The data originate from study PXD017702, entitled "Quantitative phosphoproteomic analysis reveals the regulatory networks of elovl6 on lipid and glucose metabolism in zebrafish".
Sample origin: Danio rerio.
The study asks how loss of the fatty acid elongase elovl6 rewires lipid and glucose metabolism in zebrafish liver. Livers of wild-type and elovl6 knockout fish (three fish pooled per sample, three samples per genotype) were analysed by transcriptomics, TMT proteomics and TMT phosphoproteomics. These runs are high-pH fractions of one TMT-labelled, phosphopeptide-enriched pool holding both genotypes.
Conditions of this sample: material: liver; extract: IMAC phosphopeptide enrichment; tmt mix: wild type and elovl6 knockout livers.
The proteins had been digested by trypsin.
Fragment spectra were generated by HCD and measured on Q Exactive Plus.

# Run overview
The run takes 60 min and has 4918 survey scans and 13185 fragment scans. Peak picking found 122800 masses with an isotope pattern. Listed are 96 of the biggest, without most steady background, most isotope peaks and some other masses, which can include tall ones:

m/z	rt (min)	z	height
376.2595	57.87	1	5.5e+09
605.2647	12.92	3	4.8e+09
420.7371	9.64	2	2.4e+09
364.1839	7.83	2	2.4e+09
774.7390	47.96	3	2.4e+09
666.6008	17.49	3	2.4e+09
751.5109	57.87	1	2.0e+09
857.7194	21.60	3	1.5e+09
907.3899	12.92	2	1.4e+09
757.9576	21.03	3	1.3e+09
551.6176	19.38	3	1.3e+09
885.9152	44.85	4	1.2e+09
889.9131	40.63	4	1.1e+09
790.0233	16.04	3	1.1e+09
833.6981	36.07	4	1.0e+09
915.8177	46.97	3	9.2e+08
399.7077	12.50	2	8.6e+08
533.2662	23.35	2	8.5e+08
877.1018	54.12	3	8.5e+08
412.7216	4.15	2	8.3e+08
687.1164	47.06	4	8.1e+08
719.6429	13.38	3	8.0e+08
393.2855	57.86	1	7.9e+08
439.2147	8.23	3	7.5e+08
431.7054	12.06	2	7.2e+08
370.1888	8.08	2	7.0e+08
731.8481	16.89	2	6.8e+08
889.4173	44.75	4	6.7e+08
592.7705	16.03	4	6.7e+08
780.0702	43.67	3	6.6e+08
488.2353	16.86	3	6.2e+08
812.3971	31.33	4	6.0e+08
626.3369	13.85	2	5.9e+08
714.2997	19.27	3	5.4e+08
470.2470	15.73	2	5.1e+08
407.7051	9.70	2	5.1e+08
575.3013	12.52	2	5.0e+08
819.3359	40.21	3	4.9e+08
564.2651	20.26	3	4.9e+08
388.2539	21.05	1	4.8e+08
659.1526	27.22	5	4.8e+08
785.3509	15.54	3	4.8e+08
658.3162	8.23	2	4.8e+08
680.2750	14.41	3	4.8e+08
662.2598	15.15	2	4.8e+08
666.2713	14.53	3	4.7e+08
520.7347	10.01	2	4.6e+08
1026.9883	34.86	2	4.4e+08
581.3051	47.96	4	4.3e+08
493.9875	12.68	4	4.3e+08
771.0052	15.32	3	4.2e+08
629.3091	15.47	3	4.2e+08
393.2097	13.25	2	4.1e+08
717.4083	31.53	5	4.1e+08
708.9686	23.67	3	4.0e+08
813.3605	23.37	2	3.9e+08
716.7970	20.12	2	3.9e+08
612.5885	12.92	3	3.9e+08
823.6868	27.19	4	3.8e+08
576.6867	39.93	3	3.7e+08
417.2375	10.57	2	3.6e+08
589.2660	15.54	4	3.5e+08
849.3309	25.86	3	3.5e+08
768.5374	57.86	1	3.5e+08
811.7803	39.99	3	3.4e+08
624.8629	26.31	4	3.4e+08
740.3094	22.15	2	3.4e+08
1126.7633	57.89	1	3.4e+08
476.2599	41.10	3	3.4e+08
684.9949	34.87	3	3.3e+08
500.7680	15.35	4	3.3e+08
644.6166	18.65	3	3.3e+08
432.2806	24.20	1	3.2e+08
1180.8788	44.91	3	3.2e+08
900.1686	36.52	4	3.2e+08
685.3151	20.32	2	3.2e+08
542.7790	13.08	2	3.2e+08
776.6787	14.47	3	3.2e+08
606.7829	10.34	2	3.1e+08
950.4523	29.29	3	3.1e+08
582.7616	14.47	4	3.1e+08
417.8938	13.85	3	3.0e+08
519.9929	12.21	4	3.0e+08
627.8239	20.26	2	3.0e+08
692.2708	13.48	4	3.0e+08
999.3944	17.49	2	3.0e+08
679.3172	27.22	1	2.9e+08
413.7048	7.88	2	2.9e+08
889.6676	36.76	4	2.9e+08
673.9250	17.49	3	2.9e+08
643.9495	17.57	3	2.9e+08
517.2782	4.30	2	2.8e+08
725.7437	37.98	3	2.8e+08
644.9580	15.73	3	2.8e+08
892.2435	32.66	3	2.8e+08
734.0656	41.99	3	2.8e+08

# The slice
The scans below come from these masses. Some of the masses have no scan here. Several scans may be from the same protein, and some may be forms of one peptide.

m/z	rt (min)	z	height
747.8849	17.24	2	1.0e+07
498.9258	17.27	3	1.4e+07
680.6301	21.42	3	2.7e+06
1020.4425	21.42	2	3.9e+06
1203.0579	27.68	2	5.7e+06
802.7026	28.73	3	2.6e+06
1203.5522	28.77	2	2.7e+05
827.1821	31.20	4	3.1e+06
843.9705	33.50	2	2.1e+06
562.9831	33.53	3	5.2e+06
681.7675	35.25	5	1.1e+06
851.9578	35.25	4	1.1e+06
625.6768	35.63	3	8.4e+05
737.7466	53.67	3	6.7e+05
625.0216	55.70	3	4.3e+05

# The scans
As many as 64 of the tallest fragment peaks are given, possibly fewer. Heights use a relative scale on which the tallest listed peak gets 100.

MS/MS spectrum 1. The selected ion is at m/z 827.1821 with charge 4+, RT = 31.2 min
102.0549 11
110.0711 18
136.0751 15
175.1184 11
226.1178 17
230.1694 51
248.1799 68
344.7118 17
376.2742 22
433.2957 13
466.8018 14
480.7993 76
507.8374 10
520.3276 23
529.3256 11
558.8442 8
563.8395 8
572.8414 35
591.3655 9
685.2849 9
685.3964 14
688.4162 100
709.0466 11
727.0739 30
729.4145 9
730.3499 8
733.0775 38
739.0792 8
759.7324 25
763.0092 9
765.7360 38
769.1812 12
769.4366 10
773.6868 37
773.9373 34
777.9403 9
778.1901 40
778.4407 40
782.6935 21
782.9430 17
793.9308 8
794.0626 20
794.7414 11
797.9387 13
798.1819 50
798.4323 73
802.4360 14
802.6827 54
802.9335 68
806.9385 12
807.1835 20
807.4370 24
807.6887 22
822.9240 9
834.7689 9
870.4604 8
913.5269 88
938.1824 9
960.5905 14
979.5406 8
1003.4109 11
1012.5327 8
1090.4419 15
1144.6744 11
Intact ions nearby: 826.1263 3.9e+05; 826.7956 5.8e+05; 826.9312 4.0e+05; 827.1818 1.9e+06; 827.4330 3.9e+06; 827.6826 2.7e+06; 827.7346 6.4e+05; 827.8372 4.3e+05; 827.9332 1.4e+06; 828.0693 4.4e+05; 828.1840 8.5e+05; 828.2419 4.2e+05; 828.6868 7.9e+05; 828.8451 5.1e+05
Candidate: (tmt)-LK(tmt)MEPSPQSSS(ph)GK(tmt)ST(ph)PQPASGK(tmt)
Certainty: less likely
Not ruled out: (tmt)-LK(tmt)MEPSPQSS(ph)SGK(tmt)ST(ph)PQPASGK(tmt) [less likely]; (tmt)-LK(tmt)MEPSPQSSS(ph)GK(tmt)S(ph)TPQPASGK(tmt) [less likely]; (tmt)-LK(tmt)MEPSPQS(ph)SSGK(tmt)ST(ph)PQPASGK(tmt) [less likely]
Source protein: Transcription initiation factor IIF subunit alpha (gtf2f1, A0AB32T7Y2), if the peptide is right
Fragment annotation (first sequence): 688.4162 (y5) | 913.5269 (y7) | 480.7993 (b4²⁺) | 798.4323 (y11²⁺) | 802.9335 (precursor-H3PO4⁴⁺ M+1) | 802.6827 (precursor-H3PO4⁴⁺) | 230.1694 (tag ion) | 572.8414 (b6²⁺) | 520.3276 (y3) | 376.2742 (y1) | 344.7118 (y5²⁺) | 685.3964 (b8²⁺) | 960.5905 (b4) | 433.2957 (y2) | 806.9385 (b11-H3PO4²⁺) | 529.3256 (b5²⁺) | 1144.6744 (b6) | 709.0466 (b13³⁺) | 102.0549 (imm. E) | 822.9240 (precursor-NH3⁴⁺) | 591.3655 (y4) | 563.8395 (b6-H2O²⁺)

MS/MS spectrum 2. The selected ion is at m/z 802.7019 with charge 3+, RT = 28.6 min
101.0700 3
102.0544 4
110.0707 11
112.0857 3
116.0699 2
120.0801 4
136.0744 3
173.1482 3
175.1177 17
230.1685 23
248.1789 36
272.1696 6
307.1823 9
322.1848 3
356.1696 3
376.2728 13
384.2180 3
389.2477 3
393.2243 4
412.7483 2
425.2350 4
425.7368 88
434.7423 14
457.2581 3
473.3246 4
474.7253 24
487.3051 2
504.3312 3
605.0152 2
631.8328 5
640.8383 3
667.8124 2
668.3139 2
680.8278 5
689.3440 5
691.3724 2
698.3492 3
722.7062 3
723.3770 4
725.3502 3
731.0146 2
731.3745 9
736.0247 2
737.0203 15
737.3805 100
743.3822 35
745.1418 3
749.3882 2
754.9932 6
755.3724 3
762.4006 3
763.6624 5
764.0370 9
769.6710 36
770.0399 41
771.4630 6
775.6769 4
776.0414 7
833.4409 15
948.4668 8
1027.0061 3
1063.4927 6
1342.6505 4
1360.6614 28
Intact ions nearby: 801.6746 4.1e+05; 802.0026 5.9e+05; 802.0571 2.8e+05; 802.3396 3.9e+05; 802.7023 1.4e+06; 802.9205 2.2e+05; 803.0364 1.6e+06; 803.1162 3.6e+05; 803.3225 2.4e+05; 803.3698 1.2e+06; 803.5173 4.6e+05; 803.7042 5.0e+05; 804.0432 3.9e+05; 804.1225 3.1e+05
Candidate: (tmt)-TGS(ph)RPGT(ph)PSIDN(deam)AATSNTLR
Certainty: highly likely
Source protein: Transcription initiation factor IIF subunit alpha (gtf2f1, A0AB32T7Y2)
Fragment annotation: 770.0399 (precursor-H3PO4³⁺) | 1360.6614 (y13) | 474.7253 (b7-H3PO4²⁺) | 230.1685 (tag ion) | 175.1177 (y1) | 833.4409 (y8) | 307.1823 (b4-H3PO4²⁺) | 948.4668 (y9) | 1063.4927 (y10) | 680.8278 (y13²⁺) | 1342.6505 (y13-H2O) | 384.2180 (b6-H3PO4²⁺) | 762.4006 (y7) | 112.0857 (imm. R-NH3) | 457.2581 (b3-H3PO4) | 389.2477 (y3) | 356.1696 (b4²⁺) | 691.3724 (y6)

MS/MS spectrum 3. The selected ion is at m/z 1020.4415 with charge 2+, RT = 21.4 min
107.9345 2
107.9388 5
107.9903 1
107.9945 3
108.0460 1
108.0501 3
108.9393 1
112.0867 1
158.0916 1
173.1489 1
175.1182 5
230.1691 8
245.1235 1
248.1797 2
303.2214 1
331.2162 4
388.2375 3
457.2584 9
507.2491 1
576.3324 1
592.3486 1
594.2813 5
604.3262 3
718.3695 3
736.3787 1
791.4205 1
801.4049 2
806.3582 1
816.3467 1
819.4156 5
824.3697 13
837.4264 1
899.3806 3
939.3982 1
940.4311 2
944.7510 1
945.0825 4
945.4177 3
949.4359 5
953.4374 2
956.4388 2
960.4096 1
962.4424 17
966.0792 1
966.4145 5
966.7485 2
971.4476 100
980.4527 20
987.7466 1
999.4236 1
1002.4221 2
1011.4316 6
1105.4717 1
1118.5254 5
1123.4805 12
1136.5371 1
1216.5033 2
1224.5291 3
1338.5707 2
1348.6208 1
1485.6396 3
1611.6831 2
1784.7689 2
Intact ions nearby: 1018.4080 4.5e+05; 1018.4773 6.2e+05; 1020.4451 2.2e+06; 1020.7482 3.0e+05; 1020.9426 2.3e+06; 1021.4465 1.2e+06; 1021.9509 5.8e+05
Candidate: (tmt)-TGS(ph)FNTPSDTESSSASR
Certainty: almost certain
Source protein: Centrosomal protein of 170 kDa protein B isoform X1 (cep170ba, A0A8M6YT69)
Fragment annotation: 971.4476 (precursor-H3PO4²⁺) | 824.3697 (y8) | 1123.4805 (y11) | 457.2584 (b3-H3PO4) | 230.1691 (tag ion) | 1011.4316 (precursor-H2O²⁺) | 1118.5254 (b9-H3PO4) | 594.2813 (y6) | 175.1182 (y1) | 819.4156 (b6-H3PO4) | 331.2162 (b1) | 388.2375 (b2) | 899.3806 (b6-H2O) | 1485.6396 (y14) | 604.3262 (b4-H3PO4) | 718.3695 (b5-H3PO4) | 1224.5291 (y12) | 1338.5707 (y13) | 1216.5033 (b9) | 1611.6831 (y16-H3PO4) | 816.3467 (b5) | 245.1235 (y2-NH3) | 939.3982 (y9) | 303.2214 (a1) | 1348.6208 (b11-H3PO4) | 158.0916 (y1-NH3) | 1105.4717 (y11-H2O) | 507.2491 (y5) | 112.0867 (imm. R-NH3) | 806.3582 (y8-H2O)

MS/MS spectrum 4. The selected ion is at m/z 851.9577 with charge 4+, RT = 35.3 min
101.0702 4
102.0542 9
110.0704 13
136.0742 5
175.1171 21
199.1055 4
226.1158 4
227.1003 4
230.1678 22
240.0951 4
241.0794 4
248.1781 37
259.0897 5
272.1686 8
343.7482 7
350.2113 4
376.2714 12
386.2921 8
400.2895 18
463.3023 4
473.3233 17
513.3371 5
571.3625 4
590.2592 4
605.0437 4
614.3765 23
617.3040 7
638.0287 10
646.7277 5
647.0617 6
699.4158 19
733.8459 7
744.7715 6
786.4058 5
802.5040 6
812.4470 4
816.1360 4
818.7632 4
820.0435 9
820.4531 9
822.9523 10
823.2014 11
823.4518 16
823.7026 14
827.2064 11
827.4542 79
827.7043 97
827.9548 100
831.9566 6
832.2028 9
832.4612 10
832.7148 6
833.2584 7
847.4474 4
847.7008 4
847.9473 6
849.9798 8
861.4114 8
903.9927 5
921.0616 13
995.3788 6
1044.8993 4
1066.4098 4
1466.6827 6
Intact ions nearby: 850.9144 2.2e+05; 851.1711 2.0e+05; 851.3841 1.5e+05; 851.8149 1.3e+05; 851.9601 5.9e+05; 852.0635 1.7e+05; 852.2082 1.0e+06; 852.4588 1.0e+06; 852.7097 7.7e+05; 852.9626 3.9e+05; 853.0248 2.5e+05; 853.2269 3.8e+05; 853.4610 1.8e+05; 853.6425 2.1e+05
Candidate: (tmt)-VK(tmt)IPEETVK(tmt)EPPQS(ph)VDTGLHYDR
Certainty: highly likely
Source protein: Nucleobindin-2a isoform X1 (nucb2a, A0AC58FXX9)
Fragment annotation: 827.9548 (precursor-H3PO4⁴⁺ M+2) | 827.7043 (precursor-H3PO4⁴⁺ M+1) | 827.4542 (precursor-H3PO4⁴⁺) | 614.3765 (b10³⁺) | 230.1678 (tag ion) | 175.1171 (y1) | 400.2895 (b3²⁺) | 921.0616 (b10²⁺) | 110.0704 (imm. H) | 102.0542 (imm. E) | 861.4114 (y7) | 343.7482 (b2²⁺) | 733.8459 (y13-H3PO4²⁺) | 647.0617 (b11³⁺ M+1) | 1466.6827 (y13-H3PO4) | 847.9473 (precursor-H2O⁴⁺ M+2) | 513.3371 (b5²⁺) | 136.0742 (imm. Y) | 646.7277 (b11³⁺) | 847.4474 (precursor-H2O⁴⁺) | 101.0702 (imm. Q) | 847.7008 (precursor-H2O⁴⁺ M+1) | 571.3625 (b9³⁺) | 590.2592 (y4)

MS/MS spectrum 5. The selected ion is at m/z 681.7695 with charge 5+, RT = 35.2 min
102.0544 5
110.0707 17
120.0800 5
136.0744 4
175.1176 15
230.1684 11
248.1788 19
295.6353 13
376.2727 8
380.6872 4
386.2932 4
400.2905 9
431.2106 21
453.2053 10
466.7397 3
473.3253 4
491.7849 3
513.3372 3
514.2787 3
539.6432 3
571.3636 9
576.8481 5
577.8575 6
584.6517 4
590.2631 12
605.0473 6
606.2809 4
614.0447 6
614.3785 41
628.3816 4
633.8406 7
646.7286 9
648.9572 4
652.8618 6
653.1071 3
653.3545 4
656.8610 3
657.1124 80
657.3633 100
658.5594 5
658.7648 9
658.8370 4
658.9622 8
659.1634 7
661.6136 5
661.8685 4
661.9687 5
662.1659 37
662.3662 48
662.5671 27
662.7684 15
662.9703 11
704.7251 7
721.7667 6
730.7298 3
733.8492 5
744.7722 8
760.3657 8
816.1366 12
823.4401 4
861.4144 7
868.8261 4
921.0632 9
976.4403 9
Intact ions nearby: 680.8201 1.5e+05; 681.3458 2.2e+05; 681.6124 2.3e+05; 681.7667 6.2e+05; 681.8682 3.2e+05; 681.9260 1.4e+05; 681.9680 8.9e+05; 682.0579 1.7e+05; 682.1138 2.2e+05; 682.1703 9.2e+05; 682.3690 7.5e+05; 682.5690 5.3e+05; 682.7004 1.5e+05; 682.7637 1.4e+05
Same neutral mass as scan 4, in a different charge state and at about the same time. Recurring here: that scan's b5²⁺, b9³⁺, b10²⁺, b10³⁺, b11³⁺, y1, y4 and y7.
Candidate: (tmt)-VK(tmt)IPEETVK(tmt)EPPQS(ph)VDTGLHYDR
Certainty: almost certain
Source protein: Nucleobindin-2a isoform X1 (nucb2a, A0AC58FXX9)
Fragment annotation: 662.3662 (precursor-H3PO4⁵⁺ M+1) | 614.3785 (b10³⁺) | 662.1659 (precursor-H3PO4⁵⁺) | 662.5671 (precursor-H3PO4⁵⁺ M+2) | 431.2106 (y7²⁺) | 110.0707 (imm. H) | 662.7684 (precursor-H3PO4⁵⁺ M+3) | 175.1176 (y1) | 295.6353 (y4²⁺) | 590.2631 (y4) | 230.1684 (tag ion) | 453.2053 (y3) | 400.2905 (b3²⁺) | 571.3636 (b9³⁺) | 921.0632 (b10²⁺) | 976.4403 (y8) | 646.7286 (b11³⁺) | 760.3657 (y6) | 861.4144 (y7) | 721.7667 (b13³⁺) | 577.8575 (b6²⁺) | 733.8492 (y13-H3PO4²⁺) | 102.0544 (imm. E) | 380.6872 (y6²⁺) | 628.3816 (b7²⁺) | 136.0744 (imm. Y) | 513.3372 (b5²⁺)

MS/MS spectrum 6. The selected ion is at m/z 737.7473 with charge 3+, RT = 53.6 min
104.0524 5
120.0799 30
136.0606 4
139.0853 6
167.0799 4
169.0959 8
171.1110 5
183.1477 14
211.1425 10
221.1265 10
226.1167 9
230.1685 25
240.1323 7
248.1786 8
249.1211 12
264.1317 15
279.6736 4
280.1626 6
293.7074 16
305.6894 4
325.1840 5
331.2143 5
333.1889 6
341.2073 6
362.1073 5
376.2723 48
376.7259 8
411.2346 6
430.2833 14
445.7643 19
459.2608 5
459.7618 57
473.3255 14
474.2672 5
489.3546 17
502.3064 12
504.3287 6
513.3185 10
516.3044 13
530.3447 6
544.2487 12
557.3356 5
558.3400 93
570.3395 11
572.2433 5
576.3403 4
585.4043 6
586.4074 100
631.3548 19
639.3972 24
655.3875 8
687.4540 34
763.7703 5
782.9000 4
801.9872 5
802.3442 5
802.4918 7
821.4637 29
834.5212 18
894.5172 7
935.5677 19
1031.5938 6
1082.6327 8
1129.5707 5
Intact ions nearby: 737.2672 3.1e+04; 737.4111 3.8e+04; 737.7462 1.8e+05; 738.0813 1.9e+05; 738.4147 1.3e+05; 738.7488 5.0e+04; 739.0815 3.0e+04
Candidate: (tmt)-TVQPPS(ph)PLFTFTPLK(tmt)
Certainty: almost certain
Source protein: Lysine-specific demethylase 9 (rsbn1, A0A8M9PL69)
Fragment annotation: 586.4074 (y3) | 558.3400 (b3) | 376.2723 (y1) | 687.4540 (y4) | 120.0799 (imm. F) | 821.4637 (b6-H3PO4) | 230.1685 (tag ion) | 935.5677 (y6) | 834.5212 (y5) | 489.3546 (y2) | 293.7074 (y3²⁺) | 183.1477 (internal PL-CO) | 430.2833 (b2) | 249.1211 (internal FT) | 211.1425 (internal PL) | 221.1265 (internal FT-CO) | 226.1167 (internal QP) | 655.3875 (b4) | 1082.6327 (y7) | 530.3447 (a3) | 1031.5938 (b8-H3PO4) | 325.1840 (internal VQP) | 331.2143 (b1) | 1129.5707 (b8) | 572.2433 (internal PPS(ph)PL) | 362.1073 (internal PPS(ph))

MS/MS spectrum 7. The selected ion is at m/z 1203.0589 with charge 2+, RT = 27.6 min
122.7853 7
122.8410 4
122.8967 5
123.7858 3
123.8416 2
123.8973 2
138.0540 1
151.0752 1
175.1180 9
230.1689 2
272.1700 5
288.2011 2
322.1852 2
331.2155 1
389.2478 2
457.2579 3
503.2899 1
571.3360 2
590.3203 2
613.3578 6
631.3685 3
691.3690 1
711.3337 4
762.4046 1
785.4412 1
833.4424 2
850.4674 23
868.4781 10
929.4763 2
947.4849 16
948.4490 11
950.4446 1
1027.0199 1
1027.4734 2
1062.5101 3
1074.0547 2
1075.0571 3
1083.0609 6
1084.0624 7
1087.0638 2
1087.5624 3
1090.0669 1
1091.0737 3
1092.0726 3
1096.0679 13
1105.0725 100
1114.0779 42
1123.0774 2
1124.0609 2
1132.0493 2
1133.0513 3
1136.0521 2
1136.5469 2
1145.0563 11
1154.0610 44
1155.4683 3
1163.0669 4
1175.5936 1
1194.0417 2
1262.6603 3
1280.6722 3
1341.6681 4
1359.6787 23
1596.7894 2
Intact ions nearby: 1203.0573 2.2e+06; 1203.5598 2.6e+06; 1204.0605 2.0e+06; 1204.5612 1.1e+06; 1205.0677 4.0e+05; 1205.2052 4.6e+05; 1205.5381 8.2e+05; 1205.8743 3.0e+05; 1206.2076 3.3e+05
Against scan 2, this peptide measures about 0.98 Da lighter. The peaks in common include scan 2's y1, y3, y6, y7 and y8. Moved by the same mass: that scan's y9 to 947.4849, y10 to 1062.5101, y13 to 1359.6787.
Candidate: (tmt)-TGS(ph)RPGT(ph)PSIDNAATSNTLR
Certainty: more likely than not
Not ruled out: (tmt)-TGS(ph)RPGTPS(ph)IDNAATSNTLR [less likely]
Source protein: Transcription initiation factor IIF subunit alpha (gtf2f1, A0AB32T7Y2)
Fragment annotation (first sequence): 1154.0610 (precursor-H3PO4²⁺) | 1359.6787 (y13) | 947.4849 (y9) | 948.4490 (b7-H3PO4) | 175.1180 (y1) | 613.3578 (b4-H3PO4) | 1341.6681 (y13-H2O) | 711.3337 (b4) | 457.2579 (b3-H3PO4) | 1062.5101 (y10) | 833.4424 (y8) | 230.1689 (tag ion) | 1596.7894 (y16-H3PO4) | 929.4763 (y9-H2O) | 288.2011 (y2) | 1194.0417 (precursor-H2O²⁺) | 590.3203 (y5) | 389.2478 (y3) | 691.3690 (y6) | 503.2899 (y4) | 1175.5936 (y11) | 331.2155 (b1) | 762.4046 (y7)

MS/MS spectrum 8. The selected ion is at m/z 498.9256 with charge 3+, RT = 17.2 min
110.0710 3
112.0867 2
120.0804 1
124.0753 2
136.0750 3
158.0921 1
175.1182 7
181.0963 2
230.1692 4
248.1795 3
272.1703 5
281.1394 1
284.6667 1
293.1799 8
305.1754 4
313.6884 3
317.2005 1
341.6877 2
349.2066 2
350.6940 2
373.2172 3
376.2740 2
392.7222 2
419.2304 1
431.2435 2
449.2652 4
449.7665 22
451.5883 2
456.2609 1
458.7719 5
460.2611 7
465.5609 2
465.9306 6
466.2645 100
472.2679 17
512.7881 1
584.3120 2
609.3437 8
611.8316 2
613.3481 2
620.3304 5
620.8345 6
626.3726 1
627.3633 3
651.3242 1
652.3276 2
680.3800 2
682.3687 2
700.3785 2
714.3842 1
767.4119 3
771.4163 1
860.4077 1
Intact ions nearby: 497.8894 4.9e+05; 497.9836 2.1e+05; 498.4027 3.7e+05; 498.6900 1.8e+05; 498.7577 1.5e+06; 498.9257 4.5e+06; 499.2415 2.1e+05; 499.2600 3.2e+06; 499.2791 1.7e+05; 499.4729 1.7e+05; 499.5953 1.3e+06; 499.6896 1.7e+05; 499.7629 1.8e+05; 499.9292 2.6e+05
Candidate: (tmt)-SNS(ph)LSAPRPTR
Certainty: almost certain
Source protein: Centrosomal protein of 170 kDa protein B isoform X1 (cep170ba, A0A8M6YT69)
Fragment annotation: 466.2645 (precursor-H3PO4³⁺) | 609.3437 (y5-NH3) | 175.1182 (y1) | 449.2652 (y8²⁺) | 230.1692 (tag ion) | 305.1754 (y5-NH3²⁺) | 373.2172 (y3) | 767.4119 (y7-NH3) | 313.6884 (y5²⁺) | 349.2066 (y6²⁺) | 700.3785 (b5-H3PO4) | 112.0867 (imm. R-NH3) | 613.3481 (b4-H3PO4) | 431.2435 (b2) | 392.7222 (y7²⁺) | 611.8316 (b10-H3PO4²⁺) | 680.3800 (y6-NH3) | 771.4163 (b6-H3PO4) | 512.7881 (b8-H3PO4²⁺) | 158.0921 (y1-NH3) | 317.2005 (b1) | 626.3726 (y5)

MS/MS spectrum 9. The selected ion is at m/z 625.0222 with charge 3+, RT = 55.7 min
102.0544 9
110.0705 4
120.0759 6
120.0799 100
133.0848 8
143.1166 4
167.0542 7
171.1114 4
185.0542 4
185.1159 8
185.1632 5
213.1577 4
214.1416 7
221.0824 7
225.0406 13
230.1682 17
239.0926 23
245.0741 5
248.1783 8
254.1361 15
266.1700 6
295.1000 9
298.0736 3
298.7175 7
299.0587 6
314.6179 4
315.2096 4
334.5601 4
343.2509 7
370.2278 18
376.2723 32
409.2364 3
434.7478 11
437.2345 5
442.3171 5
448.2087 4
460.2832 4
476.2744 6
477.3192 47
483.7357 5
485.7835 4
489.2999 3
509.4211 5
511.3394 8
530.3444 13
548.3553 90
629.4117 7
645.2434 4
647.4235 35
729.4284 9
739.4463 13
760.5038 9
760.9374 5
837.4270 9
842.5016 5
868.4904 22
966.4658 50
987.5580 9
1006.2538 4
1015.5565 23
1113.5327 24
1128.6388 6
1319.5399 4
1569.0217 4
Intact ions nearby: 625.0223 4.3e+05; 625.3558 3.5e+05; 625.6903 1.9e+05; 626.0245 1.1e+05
Candidate: (tmt)-LVS(ph)LDEFLVATK(tmt)
Certainty: almost certain
Source protein: Nucleobindin-2a isoform X1 (nucb2a, A0AC58FXX9)
Fragment annotation: 120.0799 (imm. F) | 548.3553 (y3) | 966.4658 (b6) | 477.3192 (y2) | 647.4235 (y4) | 376.2723 (y1) | 1113.5327 (b7) | 1015.5565 (b7-H3PO4) | 868.4904 (b6-H3PO4) | 230.1682 (tag ion) | 530.3444 (y3-H2O) | 739.4463 (b5-H3PO4) | 102.0544 (imm. E) | 837.4270 (b5) | 760.5038 (y5) | 511.3394 (b3-H3PO4) | 343.2509 (b1) | 629.4117 (y4-H2O) | 1128.6388 (b8-H3PO4) | 266.1700 (y3-NH3²⁺) | 442.3171 (b2) | 245.0741 (internal DE) | 185.1632 (internal LV-CO) | 213.1577 (internal LV) | 315.2096 (y4-H2O²⁺) | 143.1166 (internal VA-CO) | 171.1114 (internal VA)

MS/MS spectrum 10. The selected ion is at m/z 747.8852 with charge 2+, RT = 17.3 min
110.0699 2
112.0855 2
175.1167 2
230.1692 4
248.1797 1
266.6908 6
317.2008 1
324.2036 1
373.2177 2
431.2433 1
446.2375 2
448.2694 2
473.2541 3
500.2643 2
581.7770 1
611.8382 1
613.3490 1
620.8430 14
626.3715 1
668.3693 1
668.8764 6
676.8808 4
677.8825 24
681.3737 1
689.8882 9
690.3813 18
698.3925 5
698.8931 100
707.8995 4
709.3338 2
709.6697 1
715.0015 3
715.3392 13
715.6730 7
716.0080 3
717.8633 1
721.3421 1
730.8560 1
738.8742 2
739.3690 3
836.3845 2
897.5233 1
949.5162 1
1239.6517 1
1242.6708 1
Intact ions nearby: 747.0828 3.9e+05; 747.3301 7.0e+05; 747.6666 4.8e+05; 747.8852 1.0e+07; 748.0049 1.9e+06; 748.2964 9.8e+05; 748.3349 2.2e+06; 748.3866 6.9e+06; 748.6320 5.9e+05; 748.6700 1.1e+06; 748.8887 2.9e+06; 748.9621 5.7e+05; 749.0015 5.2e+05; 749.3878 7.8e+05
Same neutral mass as scan 8, in a different charge state and at about the same time. The peaks in common include that scan's b1, b2, y1, y3 and y5.
Candidate: (tmt)-SNS(ph)LSAPRPTR
Certainty: highly likely
Source protein: Centrosomal protein of 170 kDa protein B isoform X1 (cep170ba, A0A8M6YT69)
Fragment annotation: 698.8931 (precursor-H3PO4²⁺) | 230.1692 (tag ion) | 739.3690 (precursor-NH3²⁺) | 500.2643 (b3-H3PO4) | 175.1167 (y1) | 112.0855 (imm. R-NH3) | 373.2177 (y3) | 738.8742 (precursor-H2O²⁺) | 611.8382 (b10-H3PO4²⁺) | 613.3490 (b4-H3PO4) | 431.2433 (b2) | 317.2008 (b1) | 897.5233 (y8) | 626.3715 (y5)

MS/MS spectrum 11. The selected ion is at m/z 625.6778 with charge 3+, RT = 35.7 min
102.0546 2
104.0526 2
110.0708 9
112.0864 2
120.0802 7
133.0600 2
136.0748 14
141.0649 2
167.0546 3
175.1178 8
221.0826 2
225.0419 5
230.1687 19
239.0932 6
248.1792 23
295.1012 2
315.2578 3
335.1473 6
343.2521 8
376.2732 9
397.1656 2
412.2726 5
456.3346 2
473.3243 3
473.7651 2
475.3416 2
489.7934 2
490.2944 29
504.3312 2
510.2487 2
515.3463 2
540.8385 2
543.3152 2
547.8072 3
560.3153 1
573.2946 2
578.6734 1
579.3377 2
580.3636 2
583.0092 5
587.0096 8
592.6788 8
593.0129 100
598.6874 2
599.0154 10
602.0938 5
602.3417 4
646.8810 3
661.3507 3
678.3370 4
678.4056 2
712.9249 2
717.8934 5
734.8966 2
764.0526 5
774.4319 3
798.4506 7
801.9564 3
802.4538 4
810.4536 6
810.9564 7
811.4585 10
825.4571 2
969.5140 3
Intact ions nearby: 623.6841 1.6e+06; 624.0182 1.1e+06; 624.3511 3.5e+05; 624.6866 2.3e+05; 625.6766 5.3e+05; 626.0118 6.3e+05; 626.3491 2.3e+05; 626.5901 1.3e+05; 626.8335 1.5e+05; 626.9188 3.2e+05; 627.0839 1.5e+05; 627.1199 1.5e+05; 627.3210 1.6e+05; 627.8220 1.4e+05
Candidate: (tmt)-LLTGS(ph)DGNLYK(tmt)R
Certainty: about even
Not ruled out: (tmt)-LLT(ph)GSDGNLYK(tmt)R [less likely]
Source protein: Rho GTPase-activating protein 6 isoform X1 (LOC101882360, A0AC58GHY2), if the peptide is right
Fragment annotation (first sequence): 593.0129 (precursor-H3PO4³⁺) | 490.2944 (y6²⁺) | 230.1687 (tag ion) | 136.0748 (imm. Y) | 343.2521 (b1) | 175.1178 (y1) | 798.4506 (b6-H3PO4) | 717.8934 (y11-H3PO4²⁺) | 802.4538 (b11-H3PO4²⁺ M+1) | 801.9564 (b11-H3PO4²⁺) | 661.3507 (y10-H3PO4²⁺) | 315.2578 (a1) | 547.8072 (y7²⁺) | 969.5140 (b8-H3PO4) | 678.4056 (y3-NH3) | 515.3463 (y2-NH3) | 456.3346 (b2) | 112.0864 (imm. R-NH3)

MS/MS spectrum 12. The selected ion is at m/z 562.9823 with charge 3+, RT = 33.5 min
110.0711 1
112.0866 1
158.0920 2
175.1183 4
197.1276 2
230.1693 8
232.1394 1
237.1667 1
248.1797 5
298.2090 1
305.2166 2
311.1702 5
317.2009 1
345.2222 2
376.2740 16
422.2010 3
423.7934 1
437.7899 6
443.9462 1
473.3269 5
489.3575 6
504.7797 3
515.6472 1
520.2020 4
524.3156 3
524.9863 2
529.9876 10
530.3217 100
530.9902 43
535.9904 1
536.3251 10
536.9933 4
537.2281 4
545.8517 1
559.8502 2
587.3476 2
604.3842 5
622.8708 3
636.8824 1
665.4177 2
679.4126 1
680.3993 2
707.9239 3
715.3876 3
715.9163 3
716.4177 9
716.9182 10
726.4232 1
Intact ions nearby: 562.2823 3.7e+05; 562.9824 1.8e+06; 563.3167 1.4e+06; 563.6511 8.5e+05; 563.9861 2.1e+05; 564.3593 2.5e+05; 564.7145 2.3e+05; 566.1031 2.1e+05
Candidate: (tmt)-SVTK(tmt)PFGS(ph)IGR
Certainty: highly likely
Source protein: Centrosomal protein of 170 kDa protein B isoform X1 (cep170ba, A0A8M6YT69)
Fragment annotation: 530.3217 (precursor-H3PO4³⁺) | 230.1693 (tag ion) | 437.7899 (b4²⁺) | 175.1183 (y1) | 622.8708 (b8-H3PO4²⁺) | 715.3876 (y7-H3PO4) | 707.9239 (b10-H3PO4²⁺) | 559.8502 (b6²⁺) | 345.2222 (y3) | 587.3476 (y9-H3PO4²⁺) | 158.0920 (y1-NH3) | 636.8824 (y10-H3PO4²⁺) | 679.4126 (b9-H3PO4²⁺) | 112.0866 (imm. R-NH3) | 232.1394 (y2) | 317.2009 (b1)

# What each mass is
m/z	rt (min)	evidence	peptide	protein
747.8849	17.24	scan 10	(tmt)-SNS(ph)LSAPRPTR	cep170ba
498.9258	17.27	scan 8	(tmt)-SNS(ph)LSAPRPTR	cep170ba
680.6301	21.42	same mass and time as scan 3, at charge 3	(tmt)-TGS(ph)FNTPSDTESSSASR	cep170ba
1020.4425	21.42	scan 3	(tmt)-TGS(ph)FNTPSDTESSSASR	cep170ba
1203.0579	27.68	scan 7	(tmt)-TGS(ph)RPGT(ph)PSIDNAATSNTLR (site uncertain)	gtf2f1
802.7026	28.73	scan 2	(tmt)-TGS(ph)RPGT(ph)PSIDN(deam)AATSNTLR	gtf2f1
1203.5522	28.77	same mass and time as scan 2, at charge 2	(tmt)-TGS(ph)RPGT(ph)PSIDN(deam)AATSNTLR	gtf2f1
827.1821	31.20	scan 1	(tmt)-LK(tmt)MEPSPQSSS(ph)GK(tmt)ST(ph)PQPASGK(tmt) (only a guess)	gtf2f1, if the peptide is right
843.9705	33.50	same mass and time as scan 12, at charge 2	(tmt)-SVTK(tmt)PFGS(ph)IGR	cep170ba
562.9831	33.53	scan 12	(tmt)-SVTK(tmt)PFGS(ph)IGR	cep170ba
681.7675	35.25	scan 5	(tmt)-VK(tmt)IPEETVK(tmt)EPPQS(ph)VDTGLHYDR	nucb2a
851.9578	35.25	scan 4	(tmt)-VK(tmt)IPEETVK(tmt)EPPQS(ph)VDTGLHYDR	nucb2a
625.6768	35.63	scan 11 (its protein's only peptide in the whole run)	(tmt)-LLTGS(ph)DGNLYK(tmt)R (uncertain)	Rho GTPase-activating protein 6 isoform X1 (A0AC58GHY2), if the peptide is right (rests on one peptide)
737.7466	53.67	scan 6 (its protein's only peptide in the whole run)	(tmt)-TVQPPS(ph)PLFTFTPLK(tmt)	rsbn1 (rests on one peptide)
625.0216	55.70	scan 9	(tmt)-LVS(ph)LDEFLVATK(tmt)	nucb2a

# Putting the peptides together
- Scans 3, 8, 10 and 12: 3 peptides of Centrosomal protein of 170 kDa protein B isoform X1 (cep170ba, A0A8M6YT69). These scans cover residues 489-499, 1069-1079 and 1136-1152 of its 1502 residues.
- Scans 4, 5 and 9: 2 peptides of Nucleobindin-2a isoform X1 (nucb2a, A0AC58FXX9). These scans cover residues 33-55 and 314-325 of its 497 residues.